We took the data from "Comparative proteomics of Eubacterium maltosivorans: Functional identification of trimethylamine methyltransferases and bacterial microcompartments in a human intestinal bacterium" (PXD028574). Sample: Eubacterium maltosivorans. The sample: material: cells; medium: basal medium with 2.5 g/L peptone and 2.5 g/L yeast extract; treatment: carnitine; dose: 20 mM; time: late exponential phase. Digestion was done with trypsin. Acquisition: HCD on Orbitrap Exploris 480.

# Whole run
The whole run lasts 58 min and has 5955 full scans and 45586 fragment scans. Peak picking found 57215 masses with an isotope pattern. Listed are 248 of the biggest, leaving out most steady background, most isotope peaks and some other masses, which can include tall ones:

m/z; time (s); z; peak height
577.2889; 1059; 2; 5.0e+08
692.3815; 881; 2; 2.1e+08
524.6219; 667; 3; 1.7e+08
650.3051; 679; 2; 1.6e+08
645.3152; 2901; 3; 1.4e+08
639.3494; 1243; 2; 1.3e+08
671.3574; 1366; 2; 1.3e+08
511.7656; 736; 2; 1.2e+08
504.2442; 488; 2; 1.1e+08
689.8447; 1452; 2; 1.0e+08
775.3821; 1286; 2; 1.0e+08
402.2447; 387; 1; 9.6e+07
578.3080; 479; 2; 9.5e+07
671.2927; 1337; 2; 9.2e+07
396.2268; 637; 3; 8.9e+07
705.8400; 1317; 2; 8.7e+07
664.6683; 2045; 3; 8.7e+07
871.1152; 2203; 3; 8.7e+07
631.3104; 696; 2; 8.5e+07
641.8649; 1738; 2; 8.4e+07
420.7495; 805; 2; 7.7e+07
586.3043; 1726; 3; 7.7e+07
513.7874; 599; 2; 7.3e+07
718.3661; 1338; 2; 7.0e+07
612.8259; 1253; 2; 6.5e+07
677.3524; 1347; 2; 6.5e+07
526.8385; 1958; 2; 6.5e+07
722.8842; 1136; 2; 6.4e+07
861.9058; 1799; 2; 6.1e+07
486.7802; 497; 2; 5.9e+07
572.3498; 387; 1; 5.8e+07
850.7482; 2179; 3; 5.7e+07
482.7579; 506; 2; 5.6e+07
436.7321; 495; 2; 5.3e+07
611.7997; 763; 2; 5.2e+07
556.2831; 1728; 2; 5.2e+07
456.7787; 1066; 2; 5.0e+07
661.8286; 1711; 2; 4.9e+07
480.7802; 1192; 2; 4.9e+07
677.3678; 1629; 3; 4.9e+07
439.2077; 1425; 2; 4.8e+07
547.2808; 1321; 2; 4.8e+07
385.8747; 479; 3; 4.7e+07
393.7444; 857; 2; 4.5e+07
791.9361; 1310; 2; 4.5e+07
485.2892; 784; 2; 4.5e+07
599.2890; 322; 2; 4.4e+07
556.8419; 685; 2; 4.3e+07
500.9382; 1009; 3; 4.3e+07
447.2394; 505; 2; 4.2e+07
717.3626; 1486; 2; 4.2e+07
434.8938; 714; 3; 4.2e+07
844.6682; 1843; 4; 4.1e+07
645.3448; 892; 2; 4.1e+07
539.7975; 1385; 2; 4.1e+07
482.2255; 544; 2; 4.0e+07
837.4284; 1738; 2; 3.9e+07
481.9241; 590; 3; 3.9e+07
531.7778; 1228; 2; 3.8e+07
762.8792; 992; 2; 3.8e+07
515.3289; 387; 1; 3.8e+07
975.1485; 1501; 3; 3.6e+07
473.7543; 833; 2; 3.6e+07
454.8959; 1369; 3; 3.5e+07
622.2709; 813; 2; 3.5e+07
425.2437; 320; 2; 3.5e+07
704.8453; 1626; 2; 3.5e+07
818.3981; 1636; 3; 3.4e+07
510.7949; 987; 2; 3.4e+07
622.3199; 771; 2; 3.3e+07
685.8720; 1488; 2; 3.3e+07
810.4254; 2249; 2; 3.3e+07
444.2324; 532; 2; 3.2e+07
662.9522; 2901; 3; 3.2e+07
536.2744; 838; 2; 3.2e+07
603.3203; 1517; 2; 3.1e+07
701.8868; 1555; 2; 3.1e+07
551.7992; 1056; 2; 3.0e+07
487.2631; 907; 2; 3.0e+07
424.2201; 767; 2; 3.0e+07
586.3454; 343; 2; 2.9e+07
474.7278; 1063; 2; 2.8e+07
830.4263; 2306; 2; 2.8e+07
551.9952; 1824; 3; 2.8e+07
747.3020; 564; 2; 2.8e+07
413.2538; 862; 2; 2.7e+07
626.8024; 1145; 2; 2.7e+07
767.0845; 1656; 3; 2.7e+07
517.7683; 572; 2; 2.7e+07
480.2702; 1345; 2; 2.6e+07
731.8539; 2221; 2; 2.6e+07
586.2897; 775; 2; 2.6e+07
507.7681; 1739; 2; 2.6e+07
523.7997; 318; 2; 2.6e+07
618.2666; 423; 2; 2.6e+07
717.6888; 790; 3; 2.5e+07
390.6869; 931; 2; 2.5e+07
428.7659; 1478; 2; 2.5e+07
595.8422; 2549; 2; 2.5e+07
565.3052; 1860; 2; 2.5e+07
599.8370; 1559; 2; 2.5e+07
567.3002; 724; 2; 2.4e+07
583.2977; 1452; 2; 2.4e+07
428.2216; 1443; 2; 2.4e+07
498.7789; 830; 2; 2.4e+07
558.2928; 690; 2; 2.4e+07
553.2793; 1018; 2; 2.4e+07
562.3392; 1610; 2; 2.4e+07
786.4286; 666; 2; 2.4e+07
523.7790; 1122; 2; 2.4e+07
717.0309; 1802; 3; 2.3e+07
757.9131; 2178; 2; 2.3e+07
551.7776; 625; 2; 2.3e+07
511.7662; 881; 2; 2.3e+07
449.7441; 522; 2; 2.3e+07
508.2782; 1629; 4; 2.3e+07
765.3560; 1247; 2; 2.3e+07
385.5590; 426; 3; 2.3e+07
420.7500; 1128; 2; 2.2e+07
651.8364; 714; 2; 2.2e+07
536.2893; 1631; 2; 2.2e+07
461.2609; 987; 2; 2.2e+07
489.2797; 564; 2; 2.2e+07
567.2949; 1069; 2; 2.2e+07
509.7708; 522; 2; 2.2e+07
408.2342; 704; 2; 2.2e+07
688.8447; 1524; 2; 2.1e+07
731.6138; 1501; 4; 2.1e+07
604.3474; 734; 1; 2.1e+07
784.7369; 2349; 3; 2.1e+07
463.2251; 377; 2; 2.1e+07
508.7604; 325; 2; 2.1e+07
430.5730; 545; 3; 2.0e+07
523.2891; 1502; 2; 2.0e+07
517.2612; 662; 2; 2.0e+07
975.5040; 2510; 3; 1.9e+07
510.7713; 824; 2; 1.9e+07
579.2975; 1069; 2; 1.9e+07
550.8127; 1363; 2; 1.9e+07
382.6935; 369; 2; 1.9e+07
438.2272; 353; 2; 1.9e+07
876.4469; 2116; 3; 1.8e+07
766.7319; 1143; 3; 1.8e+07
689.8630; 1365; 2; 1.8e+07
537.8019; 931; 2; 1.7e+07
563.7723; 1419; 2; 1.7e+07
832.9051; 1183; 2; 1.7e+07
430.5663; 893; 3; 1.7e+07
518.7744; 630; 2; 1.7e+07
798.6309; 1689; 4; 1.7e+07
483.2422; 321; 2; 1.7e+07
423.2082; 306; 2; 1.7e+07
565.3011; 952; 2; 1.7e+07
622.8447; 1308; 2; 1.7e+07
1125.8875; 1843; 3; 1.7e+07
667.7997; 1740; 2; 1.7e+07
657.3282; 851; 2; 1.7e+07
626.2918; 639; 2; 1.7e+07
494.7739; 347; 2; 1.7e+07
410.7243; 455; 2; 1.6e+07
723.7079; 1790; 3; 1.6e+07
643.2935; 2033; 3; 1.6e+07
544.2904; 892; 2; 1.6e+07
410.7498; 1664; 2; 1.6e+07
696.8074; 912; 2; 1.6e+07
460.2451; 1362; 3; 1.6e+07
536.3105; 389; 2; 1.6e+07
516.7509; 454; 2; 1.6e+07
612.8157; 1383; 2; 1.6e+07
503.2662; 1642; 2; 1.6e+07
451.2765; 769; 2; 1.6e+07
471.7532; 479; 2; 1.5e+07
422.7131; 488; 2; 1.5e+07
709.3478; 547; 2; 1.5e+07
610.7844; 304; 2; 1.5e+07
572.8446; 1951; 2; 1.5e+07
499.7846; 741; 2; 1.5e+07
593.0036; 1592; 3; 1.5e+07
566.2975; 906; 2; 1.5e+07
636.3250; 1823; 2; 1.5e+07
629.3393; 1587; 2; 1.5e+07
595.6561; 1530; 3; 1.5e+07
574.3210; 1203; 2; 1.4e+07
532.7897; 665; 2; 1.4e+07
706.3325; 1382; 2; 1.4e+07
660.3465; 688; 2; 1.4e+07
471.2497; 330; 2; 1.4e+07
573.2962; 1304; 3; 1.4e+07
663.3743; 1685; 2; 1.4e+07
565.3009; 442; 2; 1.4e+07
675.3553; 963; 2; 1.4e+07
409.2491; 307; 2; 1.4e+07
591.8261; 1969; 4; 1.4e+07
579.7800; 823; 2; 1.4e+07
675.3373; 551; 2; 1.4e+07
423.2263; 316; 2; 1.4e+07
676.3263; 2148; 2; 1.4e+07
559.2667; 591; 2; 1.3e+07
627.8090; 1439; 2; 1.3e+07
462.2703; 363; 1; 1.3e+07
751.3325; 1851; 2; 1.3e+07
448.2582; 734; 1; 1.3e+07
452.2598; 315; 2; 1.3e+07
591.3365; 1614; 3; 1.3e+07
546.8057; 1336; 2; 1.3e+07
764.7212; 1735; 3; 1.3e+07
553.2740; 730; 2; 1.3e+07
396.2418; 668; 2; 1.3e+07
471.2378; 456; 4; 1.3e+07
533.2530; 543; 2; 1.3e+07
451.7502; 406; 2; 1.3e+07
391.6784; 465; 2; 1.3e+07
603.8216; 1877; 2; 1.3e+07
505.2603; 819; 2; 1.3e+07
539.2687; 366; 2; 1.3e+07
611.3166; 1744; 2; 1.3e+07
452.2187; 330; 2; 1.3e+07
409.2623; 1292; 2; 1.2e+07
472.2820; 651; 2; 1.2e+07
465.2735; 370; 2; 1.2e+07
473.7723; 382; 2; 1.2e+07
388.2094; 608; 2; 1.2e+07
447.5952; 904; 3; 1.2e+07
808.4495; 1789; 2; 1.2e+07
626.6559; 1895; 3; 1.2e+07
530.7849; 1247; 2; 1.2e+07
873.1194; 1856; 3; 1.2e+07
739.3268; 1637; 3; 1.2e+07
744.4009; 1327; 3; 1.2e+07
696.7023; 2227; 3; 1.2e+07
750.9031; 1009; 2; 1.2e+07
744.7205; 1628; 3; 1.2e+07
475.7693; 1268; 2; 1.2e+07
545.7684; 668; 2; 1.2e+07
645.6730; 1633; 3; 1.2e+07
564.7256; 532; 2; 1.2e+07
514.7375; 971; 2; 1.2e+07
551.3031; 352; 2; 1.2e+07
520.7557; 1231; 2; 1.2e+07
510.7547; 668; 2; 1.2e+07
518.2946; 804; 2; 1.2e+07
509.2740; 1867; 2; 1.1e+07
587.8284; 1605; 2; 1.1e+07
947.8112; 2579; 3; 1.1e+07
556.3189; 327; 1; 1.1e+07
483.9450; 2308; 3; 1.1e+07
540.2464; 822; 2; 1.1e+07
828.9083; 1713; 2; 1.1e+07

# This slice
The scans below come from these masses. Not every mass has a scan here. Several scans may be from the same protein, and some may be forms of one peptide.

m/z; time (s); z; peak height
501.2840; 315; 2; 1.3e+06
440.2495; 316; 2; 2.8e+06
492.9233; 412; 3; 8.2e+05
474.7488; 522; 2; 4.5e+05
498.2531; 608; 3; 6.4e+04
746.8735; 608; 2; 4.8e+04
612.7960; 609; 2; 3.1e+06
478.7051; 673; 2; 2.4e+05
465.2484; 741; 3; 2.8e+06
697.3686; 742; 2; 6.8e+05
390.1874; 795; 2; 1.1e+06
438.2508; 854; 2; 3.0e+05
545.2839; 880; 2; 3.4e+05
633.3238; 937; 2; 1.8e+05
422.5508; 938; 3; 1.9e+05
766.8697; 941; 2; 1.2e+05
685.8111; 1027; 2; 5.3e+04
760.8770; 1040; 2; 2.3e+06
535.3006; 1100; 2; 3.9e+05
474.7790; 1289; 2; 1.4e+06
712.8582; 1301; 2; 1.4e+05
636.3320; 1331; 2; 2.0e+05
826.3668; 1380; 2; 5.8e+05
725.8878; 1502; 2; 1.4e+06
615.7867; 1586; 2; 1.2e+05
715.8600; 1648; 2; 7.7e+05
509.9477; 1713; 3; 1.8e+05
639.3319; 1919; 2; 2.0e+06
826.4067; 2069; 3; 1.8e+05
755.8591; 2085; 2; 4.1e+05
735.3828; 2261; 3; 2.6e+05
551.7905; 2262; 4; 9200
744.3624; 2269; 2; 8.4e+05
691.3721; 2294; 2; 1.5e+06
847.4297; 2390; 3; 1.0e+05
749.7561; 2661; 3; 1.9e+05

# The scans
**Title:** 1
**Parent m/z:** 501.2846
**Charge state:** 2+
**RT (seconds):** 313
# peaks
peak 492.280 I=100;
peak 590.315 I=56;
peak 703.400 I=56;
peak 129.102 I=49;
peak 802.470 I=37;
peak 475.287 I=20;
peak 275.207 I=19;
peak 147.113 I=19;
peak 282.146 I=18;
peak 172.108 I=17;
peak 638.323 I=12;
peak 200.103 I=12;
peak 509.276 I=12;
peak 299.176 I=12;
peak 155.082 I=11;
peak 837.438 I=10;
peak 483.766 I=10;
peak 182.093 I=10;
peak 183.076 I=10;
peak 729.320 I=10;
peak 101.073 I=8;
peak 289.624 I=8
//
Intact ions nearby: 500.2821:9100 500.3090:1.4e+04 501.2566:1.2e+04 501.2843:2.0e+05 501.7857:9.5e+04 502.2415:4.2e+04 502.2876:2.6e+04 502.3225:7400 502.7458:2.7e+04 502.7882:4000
Plausible peptides:
1. QAVIDEAKK 99%
Protein: Uroporphyrinogen decarboxylase (URO-D) domain-containing protein (CPZ25_017860, A0A4P9CBX7)
Peak labels:
y1 147.11
y2 275.21
y4 475.29
y5 590.32
y6 703.40
y7 802.47
b2 200.10
b3 299.18
y1-H2O 129.10
b2-H2O 182.09
b2-NH3 183.08
b3-NH3 282.15
b5-H2O 509.28
b6-H2O 638.32
b8-H2O 837.44
a2 172.11
precursor-H2O^2 492.28

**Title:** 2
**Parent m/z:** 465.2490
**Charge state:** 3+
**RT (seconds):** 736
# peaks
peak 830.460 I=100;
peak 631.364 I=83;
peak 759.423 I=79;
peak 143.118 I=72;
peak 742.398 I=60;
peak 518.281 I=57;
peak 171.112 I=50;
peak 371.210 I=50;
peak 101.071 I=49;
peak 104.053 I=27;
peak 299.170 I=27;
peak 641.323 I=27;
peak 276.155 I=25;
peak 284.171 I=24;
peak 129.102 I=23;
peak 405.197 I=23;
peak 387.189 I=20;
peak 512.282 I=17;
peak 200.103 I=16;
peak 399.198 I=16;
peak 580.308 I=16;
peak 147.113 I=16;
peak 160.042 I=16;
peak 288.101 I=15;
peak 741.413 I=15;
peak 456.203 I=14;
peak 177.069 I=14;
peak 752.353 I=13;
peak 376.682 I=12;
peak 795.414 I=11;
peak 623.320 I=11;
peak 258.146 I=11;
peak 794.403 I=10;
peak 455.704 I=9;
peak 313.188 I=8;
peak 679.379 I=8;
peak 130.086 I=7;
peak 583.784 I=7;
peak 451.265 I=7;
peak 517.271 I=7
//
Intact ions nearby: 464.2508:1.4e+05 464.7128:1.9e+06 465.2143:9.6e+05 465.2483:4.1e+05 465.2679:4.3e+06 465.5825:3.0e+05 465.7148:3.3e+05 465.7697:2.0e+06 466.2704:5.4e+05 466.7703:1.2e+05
Plausible peptides:
1. KVDEKDVEYLR 90%
Protein: FAD-binding oxidoreductase (CPZ25_002245, A0A4P9C684)
Peak labels:
y3 451.27
y4 580.31
y5 679.38
y6 794.40
y9^2 583.78
y8-H2O^2 517.27

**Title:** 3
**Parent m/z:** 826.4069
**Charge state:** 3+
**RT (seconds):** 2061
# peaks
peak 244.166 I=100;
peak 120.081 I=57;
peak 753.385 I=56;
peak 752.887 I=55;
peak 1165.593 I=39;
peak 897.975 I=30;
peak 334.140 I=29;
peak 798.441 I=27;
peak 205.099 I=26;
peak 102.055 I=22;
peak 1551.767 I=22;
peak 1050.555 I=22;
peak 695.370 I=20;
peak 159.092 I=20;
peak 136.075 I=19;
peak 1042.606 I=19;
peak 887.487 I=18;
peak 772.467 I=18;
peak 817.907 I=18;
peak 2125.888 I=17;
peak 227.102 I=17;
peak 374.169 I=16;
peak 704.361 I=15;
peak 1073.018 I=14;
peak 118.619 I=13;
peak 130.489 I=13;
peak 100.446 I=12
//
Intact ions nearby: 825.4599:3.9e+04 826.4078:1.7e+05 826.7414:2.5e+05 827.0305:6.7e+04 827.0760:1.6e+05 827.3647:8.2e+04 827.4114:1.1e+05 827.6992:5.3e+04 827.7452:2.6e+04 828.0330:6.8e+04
Plausible peptides:
1. FGEYWAIDYAGYPIKGSTVDPK 60%
Protein: Uroporphyrinogen decarboxylase (URO-D) domain-containing protein (CPZ25_017860, A0A4P9CBX7), if the peptide is right
Peak labels:
y2 244.17
y17^2 897.98
y21^2 1165.59
b2 205.10
b3 334.14
immonium E 102.06
immonium F 120.08
immonium Y 136.08
immonium W 159.09

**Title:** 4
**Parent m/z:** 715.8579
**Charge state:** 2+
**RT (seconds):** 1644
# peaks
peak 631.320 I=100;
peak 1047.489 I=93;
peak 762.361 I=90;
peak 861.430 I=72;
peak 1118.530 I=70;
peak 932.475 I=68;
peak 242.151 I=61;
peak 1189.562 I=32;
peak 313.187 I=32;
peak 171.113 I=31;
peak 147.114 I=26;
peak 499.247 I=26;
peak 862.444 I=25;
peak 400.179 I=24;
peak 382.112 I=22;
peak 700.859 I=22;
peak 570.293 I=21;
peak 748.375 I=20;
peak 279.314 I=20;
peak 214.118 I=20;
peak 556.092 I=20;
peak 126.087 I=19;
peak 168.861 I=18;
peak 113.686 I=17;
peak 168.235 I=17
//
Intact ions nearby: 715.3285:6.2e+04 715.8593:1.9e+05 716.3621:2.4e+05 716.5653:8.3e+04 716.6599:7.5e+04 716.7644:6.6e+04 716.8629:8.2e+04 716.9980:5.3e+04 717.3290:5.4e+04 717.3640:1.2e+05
Plausible peptides:
1. VAAAADAVMPLMDR 99%
Protein: Uroporphyrinogen decarboxylase (URO-D) domain-containing protein (CPZ25_017860, A0A4P9CBX7)
Peak labels:
y5 631.32
y6 762.36
y7 861.43
y8 932.48
y9 1047.49
y10 1118.53
y11 1189.56
b2 171.11
b3 242.15
b4 313.19
b6 499.25
b7 570.29
internal-AAA 214.12

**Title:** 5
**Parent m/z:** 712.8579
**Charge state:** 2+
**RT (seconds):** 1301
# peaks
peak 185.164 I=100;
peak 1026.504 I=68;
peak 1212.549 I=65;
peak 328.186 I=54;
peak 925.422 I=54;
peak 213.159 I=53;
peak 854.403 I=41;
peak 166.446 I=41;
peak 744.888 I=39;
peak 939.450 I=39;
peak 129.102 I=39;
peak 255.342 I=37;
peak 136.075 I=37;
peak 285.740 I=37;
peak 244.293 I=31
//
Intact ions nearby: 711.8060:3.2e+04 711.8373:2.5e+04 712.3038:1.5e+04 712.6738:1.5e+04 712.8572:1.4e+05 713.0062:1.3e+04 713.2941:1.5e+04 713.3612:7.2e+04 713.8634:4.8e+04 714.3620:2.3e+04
Plausible peptides:
1. IVDATADIAAC[Propionamide]YK 35%
Protein: Orotidine 5'-phosphate decarboxylase (pyrF, A0A4P9C8T6), if the peptide is right
Peak labels:
y7 854.40
y9 1026.50
y11 1212.55
b2 213.16
b3 328.19
y1-H2O 129.10
a2 185.16
immonium Y 136.08

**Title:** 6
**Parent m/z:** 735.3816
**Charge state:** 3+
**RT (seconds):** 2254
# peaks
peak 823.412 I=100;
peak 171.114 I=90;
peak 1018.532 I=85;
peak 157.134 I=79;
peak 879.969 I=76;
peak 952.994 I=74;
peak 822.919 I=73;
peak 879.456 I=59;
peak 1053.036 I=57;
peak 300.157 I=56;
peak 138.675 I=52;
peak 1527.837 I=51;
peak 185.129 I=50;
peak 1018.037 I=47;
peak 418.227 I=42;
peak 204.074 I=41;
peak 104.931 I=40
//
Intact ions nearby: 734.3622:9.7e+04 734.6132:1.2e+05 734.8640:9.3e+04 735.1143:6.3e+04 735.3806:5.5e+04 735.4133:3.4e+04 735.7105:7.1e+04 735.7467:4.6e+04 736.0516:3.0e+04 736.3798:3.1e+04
Plausible peptides:
1. VAEFINYTHDLEKELNIR 90%
Protein: FAD-binding oxidoreductase (CPZ25_002245, A0A4P9C684)
Peak labels:
y13^2 822.92
y14^2 879.46
y15^2 952.99
y17^2 1053.04
b2 171.11
b3 300.16

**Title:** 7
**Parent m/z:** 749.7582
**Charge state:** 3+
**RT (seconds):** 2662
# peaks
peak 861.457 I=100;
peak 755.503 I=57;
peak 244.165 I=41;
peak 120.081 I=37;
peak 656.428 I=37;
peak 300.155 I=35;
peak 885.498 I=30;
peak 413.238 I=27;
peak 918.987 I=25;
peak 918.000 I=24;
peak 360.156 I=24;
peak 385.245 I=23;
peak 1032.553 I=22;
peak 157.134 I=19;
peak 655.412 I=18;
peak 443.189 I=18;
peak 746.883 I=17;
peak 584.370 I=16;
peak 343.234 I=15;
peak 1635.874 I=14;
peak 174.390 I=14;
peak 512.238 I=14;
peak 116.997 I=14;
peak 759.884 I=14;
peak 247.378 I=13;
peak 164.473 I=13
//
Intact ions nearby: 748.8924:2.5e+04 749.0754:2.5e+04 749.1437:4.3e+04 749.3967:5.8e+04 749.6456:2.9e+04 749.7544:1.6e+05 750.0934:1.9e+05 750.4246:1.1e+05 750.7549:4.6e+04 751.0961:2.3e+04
Plausible peptides:
1. KTLSLLVPFDTFTEAAAVVPK 90%
Protein: FAD-binding oxidoreductase (CPZ25_002245, A0A4P9C684)
Peak labels:
y2 244.17
y6 584.37
y7 655.41
y9 885.50
y10 1032.55
y14^2 746.88
b3 343.23
b6 656.43
b7 755.50
b4-NH3 413.24
internal-PFD 360.16
immonium F 120.08

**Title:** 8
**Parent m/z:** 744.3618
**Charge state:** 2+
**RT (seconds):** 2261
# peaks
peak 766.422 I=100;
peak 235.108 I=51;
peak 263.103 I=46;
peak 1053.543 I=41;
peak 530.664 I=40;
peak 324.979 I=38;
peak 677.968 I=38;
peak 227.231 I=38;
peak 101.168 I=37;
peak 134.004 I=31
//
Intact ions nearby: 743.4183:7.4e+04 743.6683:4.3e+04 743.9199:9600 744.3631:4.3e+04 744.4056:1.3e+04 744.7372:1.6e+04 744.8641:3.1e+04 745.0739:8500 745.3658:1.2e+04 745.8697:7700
Plausible peptides:
1. DFATDTAPFLFSR 90%
Protein: Uroporphyrinogen decarboxylase (URO-D) domain-containing protein (CPZ25_017860, A0A4P9CBX7)
Peak labels:
y6 766.42
y9 1053.54
b2 263.10
a2 235.11

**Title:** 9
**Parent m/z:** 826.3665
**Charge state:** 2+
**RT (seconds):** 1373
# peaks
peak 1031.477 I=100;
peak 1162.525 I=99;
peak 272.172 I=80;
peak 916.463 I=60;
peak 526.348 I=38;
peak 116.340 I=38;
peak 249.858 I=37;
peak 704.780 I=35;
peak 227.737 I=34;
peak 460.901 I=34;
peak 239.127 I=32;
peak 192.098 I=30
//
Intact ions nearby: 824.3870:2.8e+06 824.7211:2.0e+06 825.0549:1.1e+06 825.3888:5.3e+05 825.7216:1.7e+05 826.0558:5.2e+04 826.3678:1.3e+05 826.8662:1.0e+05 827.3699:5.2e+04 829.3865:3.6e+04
Plausible peptides:
1. ASTTEMDECDVVVPR 90%
Protein: FAD-binding oxidoreductase (CPZ25_002245, A0A4P9C684)
Peak labels:
y2 272.17
y8 916.46
y9 1031.48
y10 1162.53

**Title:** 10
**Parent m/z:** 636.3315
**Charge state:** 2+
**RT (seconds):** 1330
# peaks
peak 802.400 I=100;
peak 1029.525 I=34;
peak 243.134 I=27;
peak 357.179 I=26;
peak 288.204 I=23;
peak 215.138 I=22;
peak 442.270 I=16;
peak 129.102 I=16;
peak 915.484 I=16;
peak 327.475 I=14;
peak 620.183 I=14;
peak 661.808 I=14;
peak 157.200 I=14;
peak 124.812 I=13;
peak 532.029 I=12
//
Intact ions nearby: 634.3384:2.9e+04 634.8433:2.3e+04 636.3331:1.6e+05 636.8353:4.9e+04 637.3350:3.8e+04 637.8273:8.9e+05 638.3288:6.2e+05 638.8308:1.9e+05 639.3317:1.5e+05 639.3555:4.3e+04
Plausible peptides:
1. IENIGNVEDLR 90%
Protein: SigB/SigF/SigG family RNA polymerase sigma factor (CPZ25_016955, A0A4P9CE13)
Peak labels:
y2 288.20
y7 802.40
y8 915.48
y9 1029.53
b2 243.13
b3 357.18
a2 215.14

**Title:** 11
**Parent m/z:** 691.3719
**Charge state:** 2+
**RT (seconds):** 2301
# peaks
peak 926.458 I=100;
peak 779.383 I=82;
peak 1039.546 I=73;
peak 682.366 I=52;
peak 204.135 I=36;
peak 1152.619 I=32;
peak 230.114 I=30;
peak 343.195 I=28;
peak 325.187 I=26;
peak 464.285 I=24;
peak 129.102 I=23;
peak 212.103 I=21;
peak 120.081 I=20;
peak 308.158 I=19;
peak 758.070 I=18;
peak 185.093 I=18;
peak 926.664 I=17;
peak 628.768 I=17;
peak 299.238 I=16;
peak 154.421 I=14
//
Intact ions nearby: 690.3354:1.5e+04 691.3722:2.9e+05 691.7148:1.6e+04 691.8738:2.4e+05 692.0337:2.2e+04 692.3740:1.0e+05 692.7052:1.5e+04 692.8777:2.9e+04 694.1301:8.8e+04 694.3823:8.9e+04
Plausible peptides:
1. QTILFAEDFLGK 99%
Protein: FAD-binding oxidoreductase (CPZ25_002245, A0A4P9C684)
Peak labels:
y2 204.14
y4 464.29
y7 779.38
y8 926.46
y9 1039.55
y10 1152.62
b2 230.11
b3 343.20
y1-H2O 129.10
b2-H2O 212.10
b3-H2O 325.19
precursor-H2O^2 682.37
immonium F 120.08

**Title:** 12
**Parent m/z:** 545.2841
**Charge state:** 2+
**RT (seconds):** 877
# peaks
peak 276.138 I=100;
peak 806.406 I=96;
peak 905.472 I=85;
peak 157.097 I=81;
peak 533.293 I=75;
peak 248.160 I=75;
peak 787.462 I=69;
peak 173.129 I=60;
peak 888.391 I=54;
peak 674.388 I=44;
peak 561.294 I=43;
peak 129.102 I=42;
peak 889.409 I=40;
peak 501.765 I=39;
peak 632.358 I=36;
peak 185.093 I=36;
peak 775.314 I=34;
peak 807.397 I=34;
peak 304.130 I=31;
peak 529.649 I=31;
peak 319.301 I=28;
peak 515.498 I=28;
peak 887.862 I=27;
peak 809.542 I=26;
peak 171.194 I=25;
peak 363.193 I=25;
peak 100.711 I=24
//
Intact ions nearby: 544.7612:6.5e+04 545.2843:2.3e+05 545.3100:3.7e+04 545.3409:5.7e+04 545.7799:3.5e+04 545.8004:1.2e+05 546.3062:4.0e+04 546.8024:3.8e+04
Plausible peptides:
1. SPVC[Propionamide]VGLDTK 90%
Protein: Orotidine 5'-phosphate decarboxylase (pyrF, A0A4P9C8T6)
Peak labels:
y2 248.16
y3 363.19
y5 533.29
y6 632.36
y7 806.41
y8 905.47
y9^2 501.77
b2 185.09
y1-H2O 129.10
a2 157.10

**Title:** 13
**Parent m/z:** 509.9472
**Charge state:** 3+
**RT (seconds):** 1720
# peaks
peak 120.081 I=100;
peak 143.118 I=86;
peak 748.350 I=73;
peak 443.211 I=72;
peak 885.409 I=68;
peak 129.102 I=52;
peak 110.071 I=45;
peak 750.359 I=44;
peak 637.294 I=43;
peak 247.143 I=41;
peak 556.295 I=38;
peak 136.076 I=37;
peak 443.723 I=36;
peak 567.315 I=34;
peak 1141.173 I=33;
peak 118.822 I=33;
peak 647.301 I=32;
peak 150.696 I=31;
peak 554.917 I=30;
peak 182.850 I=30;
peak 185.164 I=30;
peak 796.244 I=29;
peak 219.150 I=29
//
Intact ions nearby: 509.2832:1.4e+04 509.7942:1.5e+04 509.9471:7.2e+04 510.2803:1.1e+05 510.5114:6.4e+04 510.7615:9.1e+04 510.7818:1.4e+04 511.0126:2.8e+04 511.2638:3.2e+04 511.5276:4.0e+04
Plausible peptides:
1. GLFVLLHTSNPSSR 90%
Protein: Orotidine 5'-phosphate decarboxylase (pyrF, A0A4P9C8T6)
Peak labels:
y6 647.30
y7 748.35
y8 885.41
y8^2 443.21
y10^2 556.30
a2 143.12
internal-FV 247.14
immonium H 110.07
immonium F 120.08

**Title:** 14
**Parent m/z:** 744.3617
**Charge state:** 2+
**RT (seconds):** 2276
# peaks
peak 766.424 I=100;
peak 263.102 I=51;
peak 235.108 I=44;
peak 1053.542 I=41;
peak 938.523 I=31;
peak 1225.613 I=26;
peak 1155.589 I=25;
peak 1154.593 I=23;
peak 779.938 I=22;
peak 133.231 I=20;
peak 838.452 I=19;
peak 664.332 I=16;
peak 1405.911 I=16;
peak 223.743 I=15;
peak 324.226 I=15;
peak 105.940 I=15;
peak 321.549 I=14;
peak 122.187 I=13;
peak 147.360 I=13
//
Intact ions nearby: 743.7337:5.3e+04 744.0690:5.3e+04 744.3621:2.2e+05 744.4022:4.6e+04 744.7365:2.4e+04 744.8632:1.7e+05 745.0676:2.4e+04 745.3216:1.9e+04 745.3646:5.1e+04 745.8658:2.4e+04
The same precursor as scan 8 and at about the same time. The peaks in common include that scan's b2, y6 and y9.
Plausible peptides:
1. DFATDTAPFLFSR 90%
Protein: Uroporphyrinogen decarboxylase (URO-D) domain-containing protein (CPZ25_017860, A0A4P9CBX7)
Peak labels:
y6 766.42
y8 938.52
y9 1053.54
y10 1154.59
y11 1225.61
b2 263.10
a2 235.11
y10 isotope 1155.59

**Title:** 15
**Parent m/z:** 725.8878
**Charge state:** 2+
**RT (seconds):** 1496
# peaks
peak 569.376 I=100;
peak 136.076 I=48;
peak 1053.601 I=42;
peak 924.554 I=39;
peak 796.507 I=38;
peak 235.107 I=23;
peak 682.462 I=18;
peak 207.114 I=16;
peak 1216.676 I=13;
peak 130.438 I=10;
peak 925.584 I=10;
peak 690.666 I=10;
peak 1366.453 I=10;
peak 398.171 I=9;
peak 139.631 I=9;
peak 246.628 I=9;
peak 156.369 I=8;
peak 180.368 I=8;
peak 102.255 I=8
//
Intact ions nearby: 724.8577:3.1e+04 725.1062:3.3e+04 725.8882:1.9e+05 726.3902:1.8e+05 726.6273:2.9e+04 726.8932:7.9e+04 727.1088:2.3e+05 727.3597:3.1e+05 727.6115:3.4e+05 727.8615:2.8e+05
Plausible peptides:
1. YAYEQNIPVVVR 99%
Protein: FAD-binding oxidoreductase (CPZ25_002245, A0A4P9C684)
Peak labels:
y5 569.38
y6 682.46
y7 796.51
y8 924.55
y9 1053.60
y10 1216.68
b2 235.11
b3 398.17
a2 207.11
immonium Y 136.08

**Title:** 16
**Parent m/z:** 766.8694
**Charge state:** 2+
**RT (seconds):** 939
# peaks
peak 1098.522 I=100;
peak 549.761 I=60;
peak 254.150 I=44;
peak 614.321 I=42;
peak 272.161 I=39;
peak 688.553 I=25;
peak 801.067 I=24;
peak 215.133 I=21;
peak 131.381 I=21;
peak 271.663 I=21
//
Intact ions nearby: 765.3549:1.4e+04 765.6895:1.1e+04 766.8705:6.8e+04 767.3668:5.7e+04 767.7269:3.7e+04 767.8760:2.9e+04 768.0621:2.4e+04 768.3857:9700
Plausible peptides:
1. GITYPNDGTPENVR 60%
Protein: a variant or close relative of Uroporphyrinogen decarboxylase (URO-D) domain-containing protein (CPZ25_017860, A0A4P9CBX7), if the peptide is right
Peak labels:
y5 614.32
y10 1098.52
y10^2 549.76
b3 272.16
b3-H2O 254.15

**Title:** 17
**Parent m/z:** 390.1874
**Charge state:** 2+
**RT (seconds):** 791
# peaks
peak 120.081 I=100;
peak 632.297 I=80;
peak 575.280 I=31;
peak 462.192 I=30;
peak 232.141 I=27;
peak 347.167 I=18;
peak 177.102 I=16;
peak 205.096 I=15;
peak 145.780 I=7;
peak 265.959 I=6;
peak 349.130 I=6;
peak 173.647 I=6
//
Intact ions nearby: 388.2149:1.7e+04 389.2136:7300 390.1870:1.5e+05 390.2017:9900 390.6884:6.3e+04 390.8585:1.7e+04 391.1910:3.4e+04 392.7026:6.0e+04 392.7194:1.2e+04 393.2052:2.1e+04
Plausible peptides:
1. FGLDDGR 99%
Protein: RNA polymerase sigma factor SigA (sigA, A0A4P9CCY9)
Peak labels:
y2 232.14
y3 347.17
y4 462.19
y5 575.28
y6 632.30
b2 205.10
a2 177.10
immonium F 120.08

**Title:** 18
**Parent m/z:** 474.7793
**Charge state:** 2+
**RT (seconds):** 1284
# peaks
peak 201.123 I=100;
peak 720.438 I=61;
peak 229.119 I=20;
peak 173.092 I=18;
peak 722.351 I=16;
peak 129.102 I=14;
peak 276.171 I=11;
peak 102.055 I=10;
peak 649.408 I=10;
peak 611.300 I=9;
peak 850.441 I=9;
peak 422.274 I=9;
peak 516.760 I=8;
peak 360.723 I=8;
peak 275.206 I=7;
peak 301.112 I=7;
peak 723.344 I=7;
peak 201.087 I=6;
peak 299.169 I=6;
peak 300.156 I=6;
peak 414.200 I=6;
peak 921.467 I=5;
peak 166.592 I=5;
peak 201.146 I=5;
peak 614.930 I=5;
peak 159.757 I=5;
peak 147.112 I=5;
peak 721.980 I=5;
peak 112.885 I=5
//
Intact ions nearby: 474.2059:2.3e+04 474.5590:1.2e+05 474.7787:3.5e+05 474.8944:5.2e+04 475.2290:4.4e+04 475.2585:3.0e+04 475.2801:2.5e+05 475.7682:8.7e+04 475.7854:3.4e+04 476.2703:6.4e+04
Plausible peptides:
1. DIANIFKK 99%
Protein: Orotidine 5'-phosphate decarboxylase (pyrF, A0A4P9C8T6)
Peak labels:
y1 147.11
y2 275.21
y3 422.27
y5 649.41
y6 720.44
y6^2 360.72
b2 229.12
b3 300.16
b4 414.20
y1-H2O 129.10
a2 201.12
internal-FK 276.17
internal-IAN 299.17

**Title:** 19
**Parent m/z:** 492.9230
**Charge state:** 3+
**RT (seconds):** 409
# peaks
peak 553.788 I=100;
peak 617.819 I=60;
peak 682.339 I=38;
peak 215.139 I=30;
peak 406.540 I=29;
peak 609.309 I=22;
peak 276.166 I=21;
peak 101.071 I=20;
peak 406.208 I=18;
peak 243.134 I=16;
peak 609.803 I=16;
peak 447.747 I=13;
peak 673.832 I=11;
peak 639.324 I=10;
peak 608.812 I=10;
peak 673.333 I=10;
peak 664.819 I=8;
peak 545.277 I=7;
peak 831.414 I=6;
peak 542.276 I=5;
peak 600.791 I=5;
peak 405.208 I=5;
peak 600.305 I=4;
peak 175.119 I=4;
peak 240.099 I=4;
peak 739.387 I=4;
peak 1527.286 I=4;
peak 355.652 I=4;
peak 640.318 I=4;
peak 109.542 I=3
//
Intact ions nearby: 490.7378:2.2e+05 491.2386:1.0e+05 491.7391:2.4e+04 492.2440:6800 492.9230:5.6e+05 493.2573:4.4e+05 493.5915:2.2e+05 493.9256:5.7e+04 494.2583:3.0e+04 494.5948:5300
Plausible peptides:
1. LEQPDRVPHETR 99%
Protein: Uroporphyrinogen decarboxylase (URO-D) domain-containing protein (CPZ25_017860, A0A4P9CBX7)
Peak labels:
y1 175.12
y2 276.17
y3 405.21
y4 542.28
y5 639.32
y7^2 447.75
y9^2 553.79
y10^2 617.82
y11^2 682.34
b2 243.13
y9-NH3^2 545.28
y10-H2O^2 608.81
y10-NH3^2 609.31
y11-H2O^2 673.33
y11-NH3^2 673.83
a2 215.14
immonium Q 101.07

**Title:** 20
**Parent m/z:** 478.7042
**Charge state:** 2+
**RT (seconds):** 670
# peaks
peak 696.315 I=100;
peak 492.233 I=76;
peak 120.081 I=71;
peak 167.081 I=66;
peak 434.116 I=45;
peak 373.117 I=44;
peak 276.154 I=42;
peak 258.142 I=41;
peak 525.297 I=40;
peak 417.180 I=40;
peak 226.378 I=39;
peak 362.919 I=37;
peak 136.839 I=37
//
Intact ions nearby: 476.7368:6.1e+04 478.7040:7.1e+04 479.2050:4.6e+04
Plausible peptides:
1. EMGFSEEK 75%
Protein: RNA polymerase sigma factor SigA (sigA, A0A4P9CCY9), if the peptide is right
Peak labels:
y2 276.15
y4 492.23
y6 696.32
y2-H2O 258.14
immonium F 120.08

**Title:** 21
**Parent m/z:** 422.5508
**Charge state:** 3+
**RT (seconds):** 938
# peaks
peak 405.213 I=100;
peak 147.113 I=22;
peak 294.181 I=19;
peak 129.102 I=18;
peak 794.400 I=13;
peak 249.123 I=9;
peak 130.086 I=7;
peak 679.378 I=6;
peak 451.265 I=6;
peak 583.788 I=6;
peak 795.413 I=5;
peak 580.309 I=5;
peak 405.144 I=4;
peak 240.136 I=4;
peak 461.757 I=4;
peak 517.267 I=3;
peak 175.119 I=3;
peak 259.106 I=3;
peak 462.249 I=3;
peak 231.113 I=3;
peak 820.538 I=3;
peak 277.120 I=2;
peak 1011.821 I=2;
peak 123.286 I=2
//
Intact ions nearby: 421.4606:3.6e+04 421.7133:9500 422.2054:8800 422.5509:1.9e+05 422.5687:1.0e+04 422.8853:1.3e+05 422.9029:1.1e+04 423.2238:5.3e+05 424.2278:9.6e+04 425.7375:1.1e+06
Against scan 2, the neutral mass is about 128.09 Da lighter. Shared peaks include scan 2's y3, y4, y5, y6 and y9^2.
Plausible peptides:
1. VDEKDVEYLR 99%
Protein: FAD-binding oxidoreductase (CPZ25_002245, A0A4P9C684)
Peak labels:
y1 175.12
y3 451.27
y4 580.31
y5 679.38
y6 794.40
y7^2 461.76
y9^2 583.79
y8-H2O^2 517.27

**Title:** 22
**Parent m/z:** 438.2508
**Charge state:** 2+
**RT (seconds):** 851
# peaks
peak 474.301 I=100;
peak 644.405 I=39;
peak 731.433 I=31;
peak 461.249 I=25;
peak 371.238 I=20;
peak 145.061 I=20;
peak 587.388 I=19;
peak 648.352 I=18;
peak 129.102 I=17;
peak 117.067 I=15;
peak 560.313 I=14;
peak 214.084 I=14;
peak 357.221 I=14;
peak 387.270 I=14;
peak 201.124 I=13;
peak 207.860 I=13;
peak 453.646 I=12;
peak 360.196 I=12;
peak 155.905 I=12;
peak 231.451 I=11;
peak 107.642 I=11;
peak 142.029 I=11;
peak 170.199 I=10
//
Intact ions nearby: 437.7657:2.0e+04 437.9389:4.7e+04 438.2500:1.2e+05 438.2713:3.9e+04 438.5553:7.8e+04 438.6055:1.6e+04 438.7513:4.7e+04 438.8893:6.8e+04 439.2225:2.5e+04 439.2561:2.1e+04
Plausible peptides:
1. GSSGISLVR 99%
Protein: Uroporphyrinogen decarboxylase (URO-D) domain-containing protein (CPZ25_017860, A0A4P9CBX7)
Peak labels:
y3 387.27
y4 474.30
y5 587.39
y6 644.41
y7 731.43
b2 145.06
y7-H2O^2 357.22
b3-H2O 214.08
a2 117.07
internal-IS 201.12

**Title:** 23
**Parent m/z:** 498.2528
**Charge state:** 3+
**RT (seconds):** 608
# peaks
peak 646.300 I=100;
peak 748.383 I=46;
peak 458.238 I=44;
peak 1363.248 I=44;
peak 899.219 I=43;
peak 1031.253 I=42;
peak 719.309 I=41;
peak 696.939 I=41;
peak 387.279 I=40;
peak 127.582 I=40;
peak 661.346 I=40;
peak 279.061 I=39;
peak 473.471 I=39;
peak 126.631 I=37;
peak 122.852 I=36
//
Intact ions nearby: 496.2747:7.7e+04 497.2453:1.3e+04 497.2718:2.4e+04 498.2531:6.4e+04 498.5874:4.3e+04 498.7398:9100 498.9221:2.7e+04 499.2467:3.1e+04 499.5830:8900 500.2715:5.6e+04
Plausible peptides:
1. RVDSMGVSEAQVSK 90%
Protein: Protein translocase subunit SecD (secD, A0A4P9CF03)
Peak labels:
y6 661.35
y7 748.38
b4 458.24
b6 646.30

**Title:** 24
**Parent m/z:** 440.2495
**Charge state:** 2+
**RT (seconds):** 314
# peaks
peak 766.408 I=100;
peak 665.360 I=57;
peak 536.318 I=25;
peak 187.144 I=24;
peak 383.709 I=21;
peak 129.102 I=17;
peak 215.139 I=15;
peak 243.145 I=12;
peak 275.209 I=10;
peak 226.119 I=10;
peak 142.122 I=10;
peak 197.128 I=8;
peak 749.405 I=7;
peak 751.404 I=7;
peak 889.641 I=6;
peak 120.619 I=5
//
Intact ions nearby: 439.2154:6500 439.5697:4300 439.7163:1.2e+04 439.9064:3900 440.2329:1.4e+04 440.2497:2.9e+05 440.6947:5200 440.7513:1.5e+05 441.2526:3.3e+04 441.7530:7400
Plausible peptides:
1. ITEFNKK 99%
Protein: Orotidine 5'-phosphate decarboxylase (pyrF, A0A4P9C8T6)
Peak labels:
y2 275.21
y4 536.32
y5 665.36
y6 766.41
y6^2 383.71
b2 215.14
y1-H2O 129.10
b2-H2O 197.13
a2 187.14
internal-NK 243.15

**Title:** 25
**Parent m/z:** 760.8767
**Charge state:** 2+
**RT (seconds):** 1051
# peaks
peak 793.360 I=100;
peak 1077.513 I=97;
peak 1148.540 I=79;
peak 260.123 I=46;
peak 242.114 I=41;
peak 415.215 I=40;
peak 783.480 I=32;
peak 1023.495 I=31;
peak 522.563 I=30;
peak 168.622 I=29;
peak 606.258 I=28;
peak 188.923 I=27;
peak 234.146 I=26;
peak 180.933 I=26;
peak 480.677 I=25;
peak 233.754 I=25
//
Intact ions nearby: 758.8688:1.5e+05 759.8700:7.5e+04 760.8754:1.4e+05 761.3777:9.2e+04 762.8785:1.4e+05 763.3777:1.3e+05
Plausible peptides:
1. SATIAGNISTNAGGMR 90%
Protein: FAD-binding oxidoreductase (CPZ25_002245, A0A4P9C684)
Peak labels:
y8 793.36
y11 1077.51
y12 1148.54
b3 260.12
b3-H2O 242.11

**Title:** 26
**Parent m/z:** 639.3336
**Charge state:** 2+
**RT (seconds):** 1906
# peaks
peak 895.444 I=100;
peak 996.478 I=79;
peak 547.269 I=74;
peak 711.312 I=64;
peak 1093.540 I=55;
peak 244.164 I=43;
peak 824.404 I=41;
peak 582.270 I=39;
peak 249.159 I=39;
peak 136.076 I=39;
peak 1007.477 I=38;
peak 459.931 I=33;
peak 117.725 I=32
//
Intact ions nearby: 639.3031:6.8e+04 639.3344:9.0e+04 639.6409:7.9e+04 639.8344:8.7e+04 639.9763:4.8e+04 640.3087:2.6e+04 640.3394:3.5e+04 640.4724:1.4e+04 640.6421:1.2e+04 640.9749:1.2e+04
Plausible peptides:
1. AIPTAIEFMER 99%
Protein: FAD-binding oxidoreductase (CPZ25_002245, A0A4P9C684)
Peak labels:
y4 582.27
y5 711.31
y6 824.40
y7 895.44
y8 996.48
y9 1093.54
y9^2 547.27

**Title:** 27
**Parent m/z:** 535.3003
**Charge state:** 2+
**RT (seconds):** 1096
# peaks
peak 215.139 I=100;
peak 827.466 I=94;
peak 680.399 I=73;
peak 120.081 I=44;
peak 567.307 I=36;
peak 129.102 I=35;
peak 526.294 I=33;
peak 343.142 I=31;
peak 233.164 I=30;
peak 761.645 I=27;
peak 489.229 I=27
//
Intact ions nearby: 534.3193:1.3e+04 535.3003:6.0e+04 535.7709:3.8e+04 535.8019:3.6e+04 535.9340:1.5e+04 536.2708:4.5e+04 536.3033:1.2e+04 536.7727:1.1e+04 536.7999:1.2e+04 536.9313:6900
Plausible peptides:
1. ELFIEYKK 90%
Protein: SigB/SigF/SigG family RNA polymerase sigma factor (CPZ25_016955, A0A4P9CE13)
Peak labels:
y4 567.31
y5 680.40
y6 827.47
y1-H2O 129.10
a2 215.14
precursor-H2O^2 526.29
immonium F 120.08

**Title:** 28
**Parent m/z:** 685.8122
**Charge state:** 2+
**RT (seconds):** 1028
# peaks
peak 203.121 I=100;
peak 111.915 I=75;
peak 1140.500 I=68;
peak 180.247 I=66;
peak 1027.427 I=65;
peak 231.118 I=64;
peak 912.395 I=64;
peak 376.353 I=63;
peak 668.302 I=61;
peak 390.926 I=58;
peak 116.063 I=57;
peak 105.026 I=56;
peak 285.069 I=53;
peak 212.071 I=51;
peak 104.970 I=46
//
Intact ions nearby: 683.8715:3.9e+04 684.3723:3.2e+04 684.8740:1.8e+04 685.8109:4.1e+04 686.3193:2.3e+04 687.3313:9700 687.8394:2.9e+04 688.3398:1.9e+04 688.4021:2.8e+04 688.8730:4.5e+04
Plausible peptides:
1. MVLDC[Propionamide]ANGASYR 35%
Protein: Phosphoglucosamine mutase (glmM, A0A4P9C6U3), if the peptide is right
Peak labels:
y8 912.40
y9 1027.43
y10 1140.50
b2 231.12
a2 203.12

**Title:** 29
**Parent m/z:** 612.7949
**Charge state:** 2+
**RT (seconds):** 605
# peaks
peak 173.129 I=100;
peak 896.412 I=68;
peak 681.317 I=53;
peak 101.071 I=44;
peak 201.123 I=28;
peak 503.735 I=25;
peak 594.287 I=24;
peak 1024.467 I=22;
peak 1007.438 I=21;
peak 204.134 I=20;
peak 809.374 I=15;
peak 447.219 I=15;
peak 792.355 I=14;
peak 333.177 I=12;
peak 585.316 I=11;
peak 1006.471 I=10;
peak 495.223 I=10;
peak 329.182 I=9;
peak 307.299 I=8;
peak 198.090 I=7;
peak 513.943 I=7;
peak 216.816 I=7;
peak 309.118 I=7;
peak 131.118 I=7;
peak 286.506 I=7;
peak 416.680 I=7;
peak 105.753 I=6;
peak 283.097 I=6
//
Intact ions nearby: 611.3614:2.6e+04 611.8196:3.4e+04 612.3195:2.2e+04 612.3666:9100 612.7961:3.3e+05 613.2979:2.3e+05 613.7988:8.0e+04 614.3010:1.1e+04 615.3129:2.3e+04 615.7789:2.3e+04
Plausible peptides:
1. SLQSQSFNEGK 99%
Protein: Uroporphyrinogen decarboxylase (URO-D) domain-containing protein (CPZ25_017860, A0A4P9CBX7)
Peak labels:
y2 204.13
y3 333.18
y4 447.22
y5 594.29
y6 681.32
y7 809.37
y8 896.41
y9 1024.47
b2 201.12
b3 329.18
y7-NH3 792.36
y9-NH3 1007.44
y9-H2O^2 503.74
a2 173.13
immonium Q 101.07

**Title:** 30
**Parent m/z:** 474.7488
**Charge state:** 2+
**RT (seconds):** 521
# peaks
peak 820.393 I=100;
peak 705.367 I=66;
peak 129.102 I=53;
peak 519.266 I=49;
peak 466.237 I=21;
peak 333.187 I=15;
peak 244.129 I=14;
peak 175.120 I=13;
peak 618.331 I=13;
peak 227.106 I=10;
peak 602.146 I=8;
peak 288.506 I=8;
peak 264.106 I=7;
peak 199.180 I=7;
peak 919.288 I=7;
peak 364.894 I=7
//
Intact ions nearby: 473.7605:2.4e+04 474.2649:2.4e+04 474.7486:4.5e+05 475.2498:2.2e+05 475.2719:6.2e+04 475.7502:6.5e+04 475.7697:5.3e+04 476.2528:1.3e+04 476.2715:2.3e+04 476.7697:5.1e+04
Plausible peptides:
1. KDSVWSAR 99%
Protein: FAD-binding oxidoreductase (CPZ25_002245, A0A4P9C684)
Peak labels:
y1 175.12
y3 333.19
y4 519.27
y5 618.33
y6 705.37
y7 820.39
b2 244.13
precursor-NH3^2 466.24

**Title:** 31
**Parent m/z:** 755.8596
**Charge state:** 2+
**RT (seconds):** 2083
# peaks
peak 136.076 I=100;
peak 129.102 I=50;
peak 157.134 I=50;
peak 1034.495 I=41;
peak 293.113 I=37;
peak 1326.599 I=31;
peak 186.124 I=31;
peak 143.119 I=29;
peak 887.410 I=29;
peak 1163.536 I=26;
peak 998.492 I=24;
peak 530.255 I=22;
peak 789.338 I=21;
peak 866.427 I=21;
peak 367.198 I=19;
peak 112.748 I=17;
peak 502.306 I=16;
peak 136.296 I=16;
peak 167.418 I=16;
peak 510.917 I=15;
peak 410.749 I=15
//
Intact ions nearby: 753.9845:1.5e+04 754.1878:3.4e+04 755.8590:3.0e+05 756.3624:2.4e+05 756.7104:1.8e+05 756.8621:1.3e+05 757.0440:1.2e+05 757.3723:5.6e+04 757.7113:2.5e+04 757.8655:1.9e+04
Plausible peptides:
1. ALYEFVEEYGKY 99%
Protein: Uroporphyrinogen decarboxylase (URO-D) domain-containing protein (CPZ25_017860, A0A4P9CBX7)
Peak labels:
y3 367.20
y4 530.26
y7 887.41
y8 1034.50
y9 1163.54
y10 1326.60
a2 157.13
internal-GK 186.12
internal-YE 293.11
immonium Y 136.08

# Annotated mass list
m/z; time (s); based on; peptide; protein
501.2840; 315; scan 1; QAVIDEAKK; Uroporphyrinogen decarboxylase (URO-D) domain-containing protein (A0A4P9CBX7)
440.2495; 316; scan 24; ITEFNKK; pyrF
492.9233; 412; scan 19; LEQPDRVPHETR; Uroporphyrinogen decarboxylase (URO-D) domain-containing protein (A0A4P9CBX7)
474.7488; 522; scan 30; KDSVWSAR; FAD-binding oxidoreductase (A0A4P9C684)
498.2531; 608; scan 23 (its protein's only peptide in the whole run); RVDSMGVSEAQVSK; secD (rests on one peptide)
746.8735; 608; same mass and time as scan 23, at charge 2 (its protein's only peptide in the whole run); RVDSMGVSEAQVSK; secD (rests on one peptide)
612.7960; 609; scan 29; SLQSQSFNEGK; Uroporphyrinogen decarboxylase (URO-D) domain-containing protein (A0A4P9CBX7)
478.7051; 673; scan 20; EMGFSEEK (uncertain); sigA, if the peptide is right
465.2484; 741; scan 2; KVDEKDVEYLR; FAD-binding oxidoreductase (A0A4P9C684)
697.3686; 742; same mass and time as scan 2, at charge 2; KVDEKDVEYLR; FAD-binding oxidoreductase (A0A4P9C684)
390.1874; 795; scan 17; FGLDDGR; sigA
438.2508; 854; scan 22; GSSGISLVR; Uroporphyrinogen decarboxylase (URO-D) domain-containing protein (A0A4P9CBX7)
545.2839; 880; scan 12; SPVC[Propionamide]VGLDTK; pyrF
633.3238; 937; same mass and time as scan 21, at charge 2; VDEKDVEYLR; FAD-binding oxidoreductase (A0A4P9C684)
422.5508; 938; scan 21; VDEKDVEYLR; FAD-binding oxidoreductase (A0A4P9C684)
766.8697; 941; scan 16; GITYPNDGTPENVR (uncertain); a variant or close relative of Uroporphyrinogen decarboxylase (URO-D) domain-containing protein (A0A4P9CBX7), if the peptide is right
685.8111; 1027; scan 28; MVLDC[Propionamide]ANGASYR (only a guess); glmM, if the peptide is right
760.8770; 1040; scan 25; SATIAGNISTNAGGMR; FAD-binding oxidoreductase (A0A4P9C684)
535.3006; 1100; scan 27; ELFIEYKK; SigB/SigF/SigG family RNA polymerase sigma factor (A0A4P9CE13)
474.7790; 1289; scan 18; DIANIFKK; pyrF
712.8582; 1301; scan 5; IVDATADIAAC[Propionamide]YK (only a guess); pyrF, if the peptide is right
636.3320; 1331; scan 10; IENIGNVEDLR; SigB/SigF/SigG family RNA polymerase sigma factor (A0A4P9CE13)
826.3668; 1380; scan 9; ASTTEMDECDVVVPR; FAD-binding oxidoreductase (A0A4P9C684)
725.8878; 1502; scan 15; YAYEQNIPVVVR; FAD-binding oxidoreductase (A0A4P9C684)
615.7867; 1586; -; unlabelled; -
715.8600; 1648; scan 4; VAAAADAVMPLMDR; Uroporphyrinogen decarboxylase (URO-D) domain-containing protein (A0A4P9CBX7)
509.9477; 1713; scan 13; GLFVLLHTSNPSSR; pyrF
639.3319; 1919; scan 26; AIPTAIEFMER; FAD-binding oxidoreductase (A0A4P9C684)
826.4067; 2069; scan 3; FGEYWAIDYAGYPIKGSTVDPK (uncertain); Uroporphyrinogen decarboxylase (URO-D) domain-containing protein (A0A4P9CBX7), if the peptide is right
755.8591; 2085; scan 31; ALYEFVEEYGKY; Uroporphyrinogen decarboxylase (URO-D) domain-containing protein (A0A4P9CBX7)
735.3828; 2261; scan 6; VAEFINYTHDLEKELNIR; FAD-binding oxidoreductase (A0A4P9C684)
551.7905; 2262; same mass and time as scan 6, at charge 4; VAEFINYTHDLEKELNIR; FAD-binding oxidoreductase (A0A4P9C684)
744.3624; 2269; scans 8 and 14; DFATDTAPFLFSR; Uroporphyrinogen decarboxylase (URO-D) domain-containing protein (A0A4P9CBX7)
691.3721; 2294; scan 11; QTILFAEDFLGK; FAD-binding oxidoreductase (A0A4P9C684)
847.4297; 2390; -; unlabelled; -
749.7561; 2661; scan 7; KTLSLLVPFDTFTEAAAVVPK; FAD-binding oxidoreductase (A0A4P9C684)

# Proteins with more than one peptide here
- Scans 1, 4, 8, 14, 19, 22, 29 and 31: 7 peptides of Uroporphyrinogen decarboxylase (URO-D) domain-containing protein (CPZ25_017860, A0A4P9CBX7). These scans cover residues 23-34, 68-80, 87-97, 142-150, 211-224, 334-342 and 374-385 of its 385 residues. Scans 3 and 16 may belong here too.
- Scans 2, 6, 7, 9, 11, 15, 21, 25, 26 and 30: 10 peptides of FAD-binding oxidoreductase (CPZ25_002245, A0A4P9C684). These scans cover residues 5-15, 63-74, 141-156, 222-242, 248-270, 321-328, 337-351 and 354-371 of its 466 residues.
- Scans 10 and 27: 2 peptides of SigB/SigF/SigG family RNA polymerase sigma factor (CPZ25_016955, A0A4P9CE13). These scans cover residues 14-21 and 187-197 of its 250 residues.
- Scans 12, 13, 18 and 24: 4 peptides of Orotidine 5'-phosphate decarboxylase (pyrF, A0A4P9C8T6). These scans cover residues 13-22, 41-47, 145-158 and 234-241 of its 288 residues. Scan 5 may belong here too.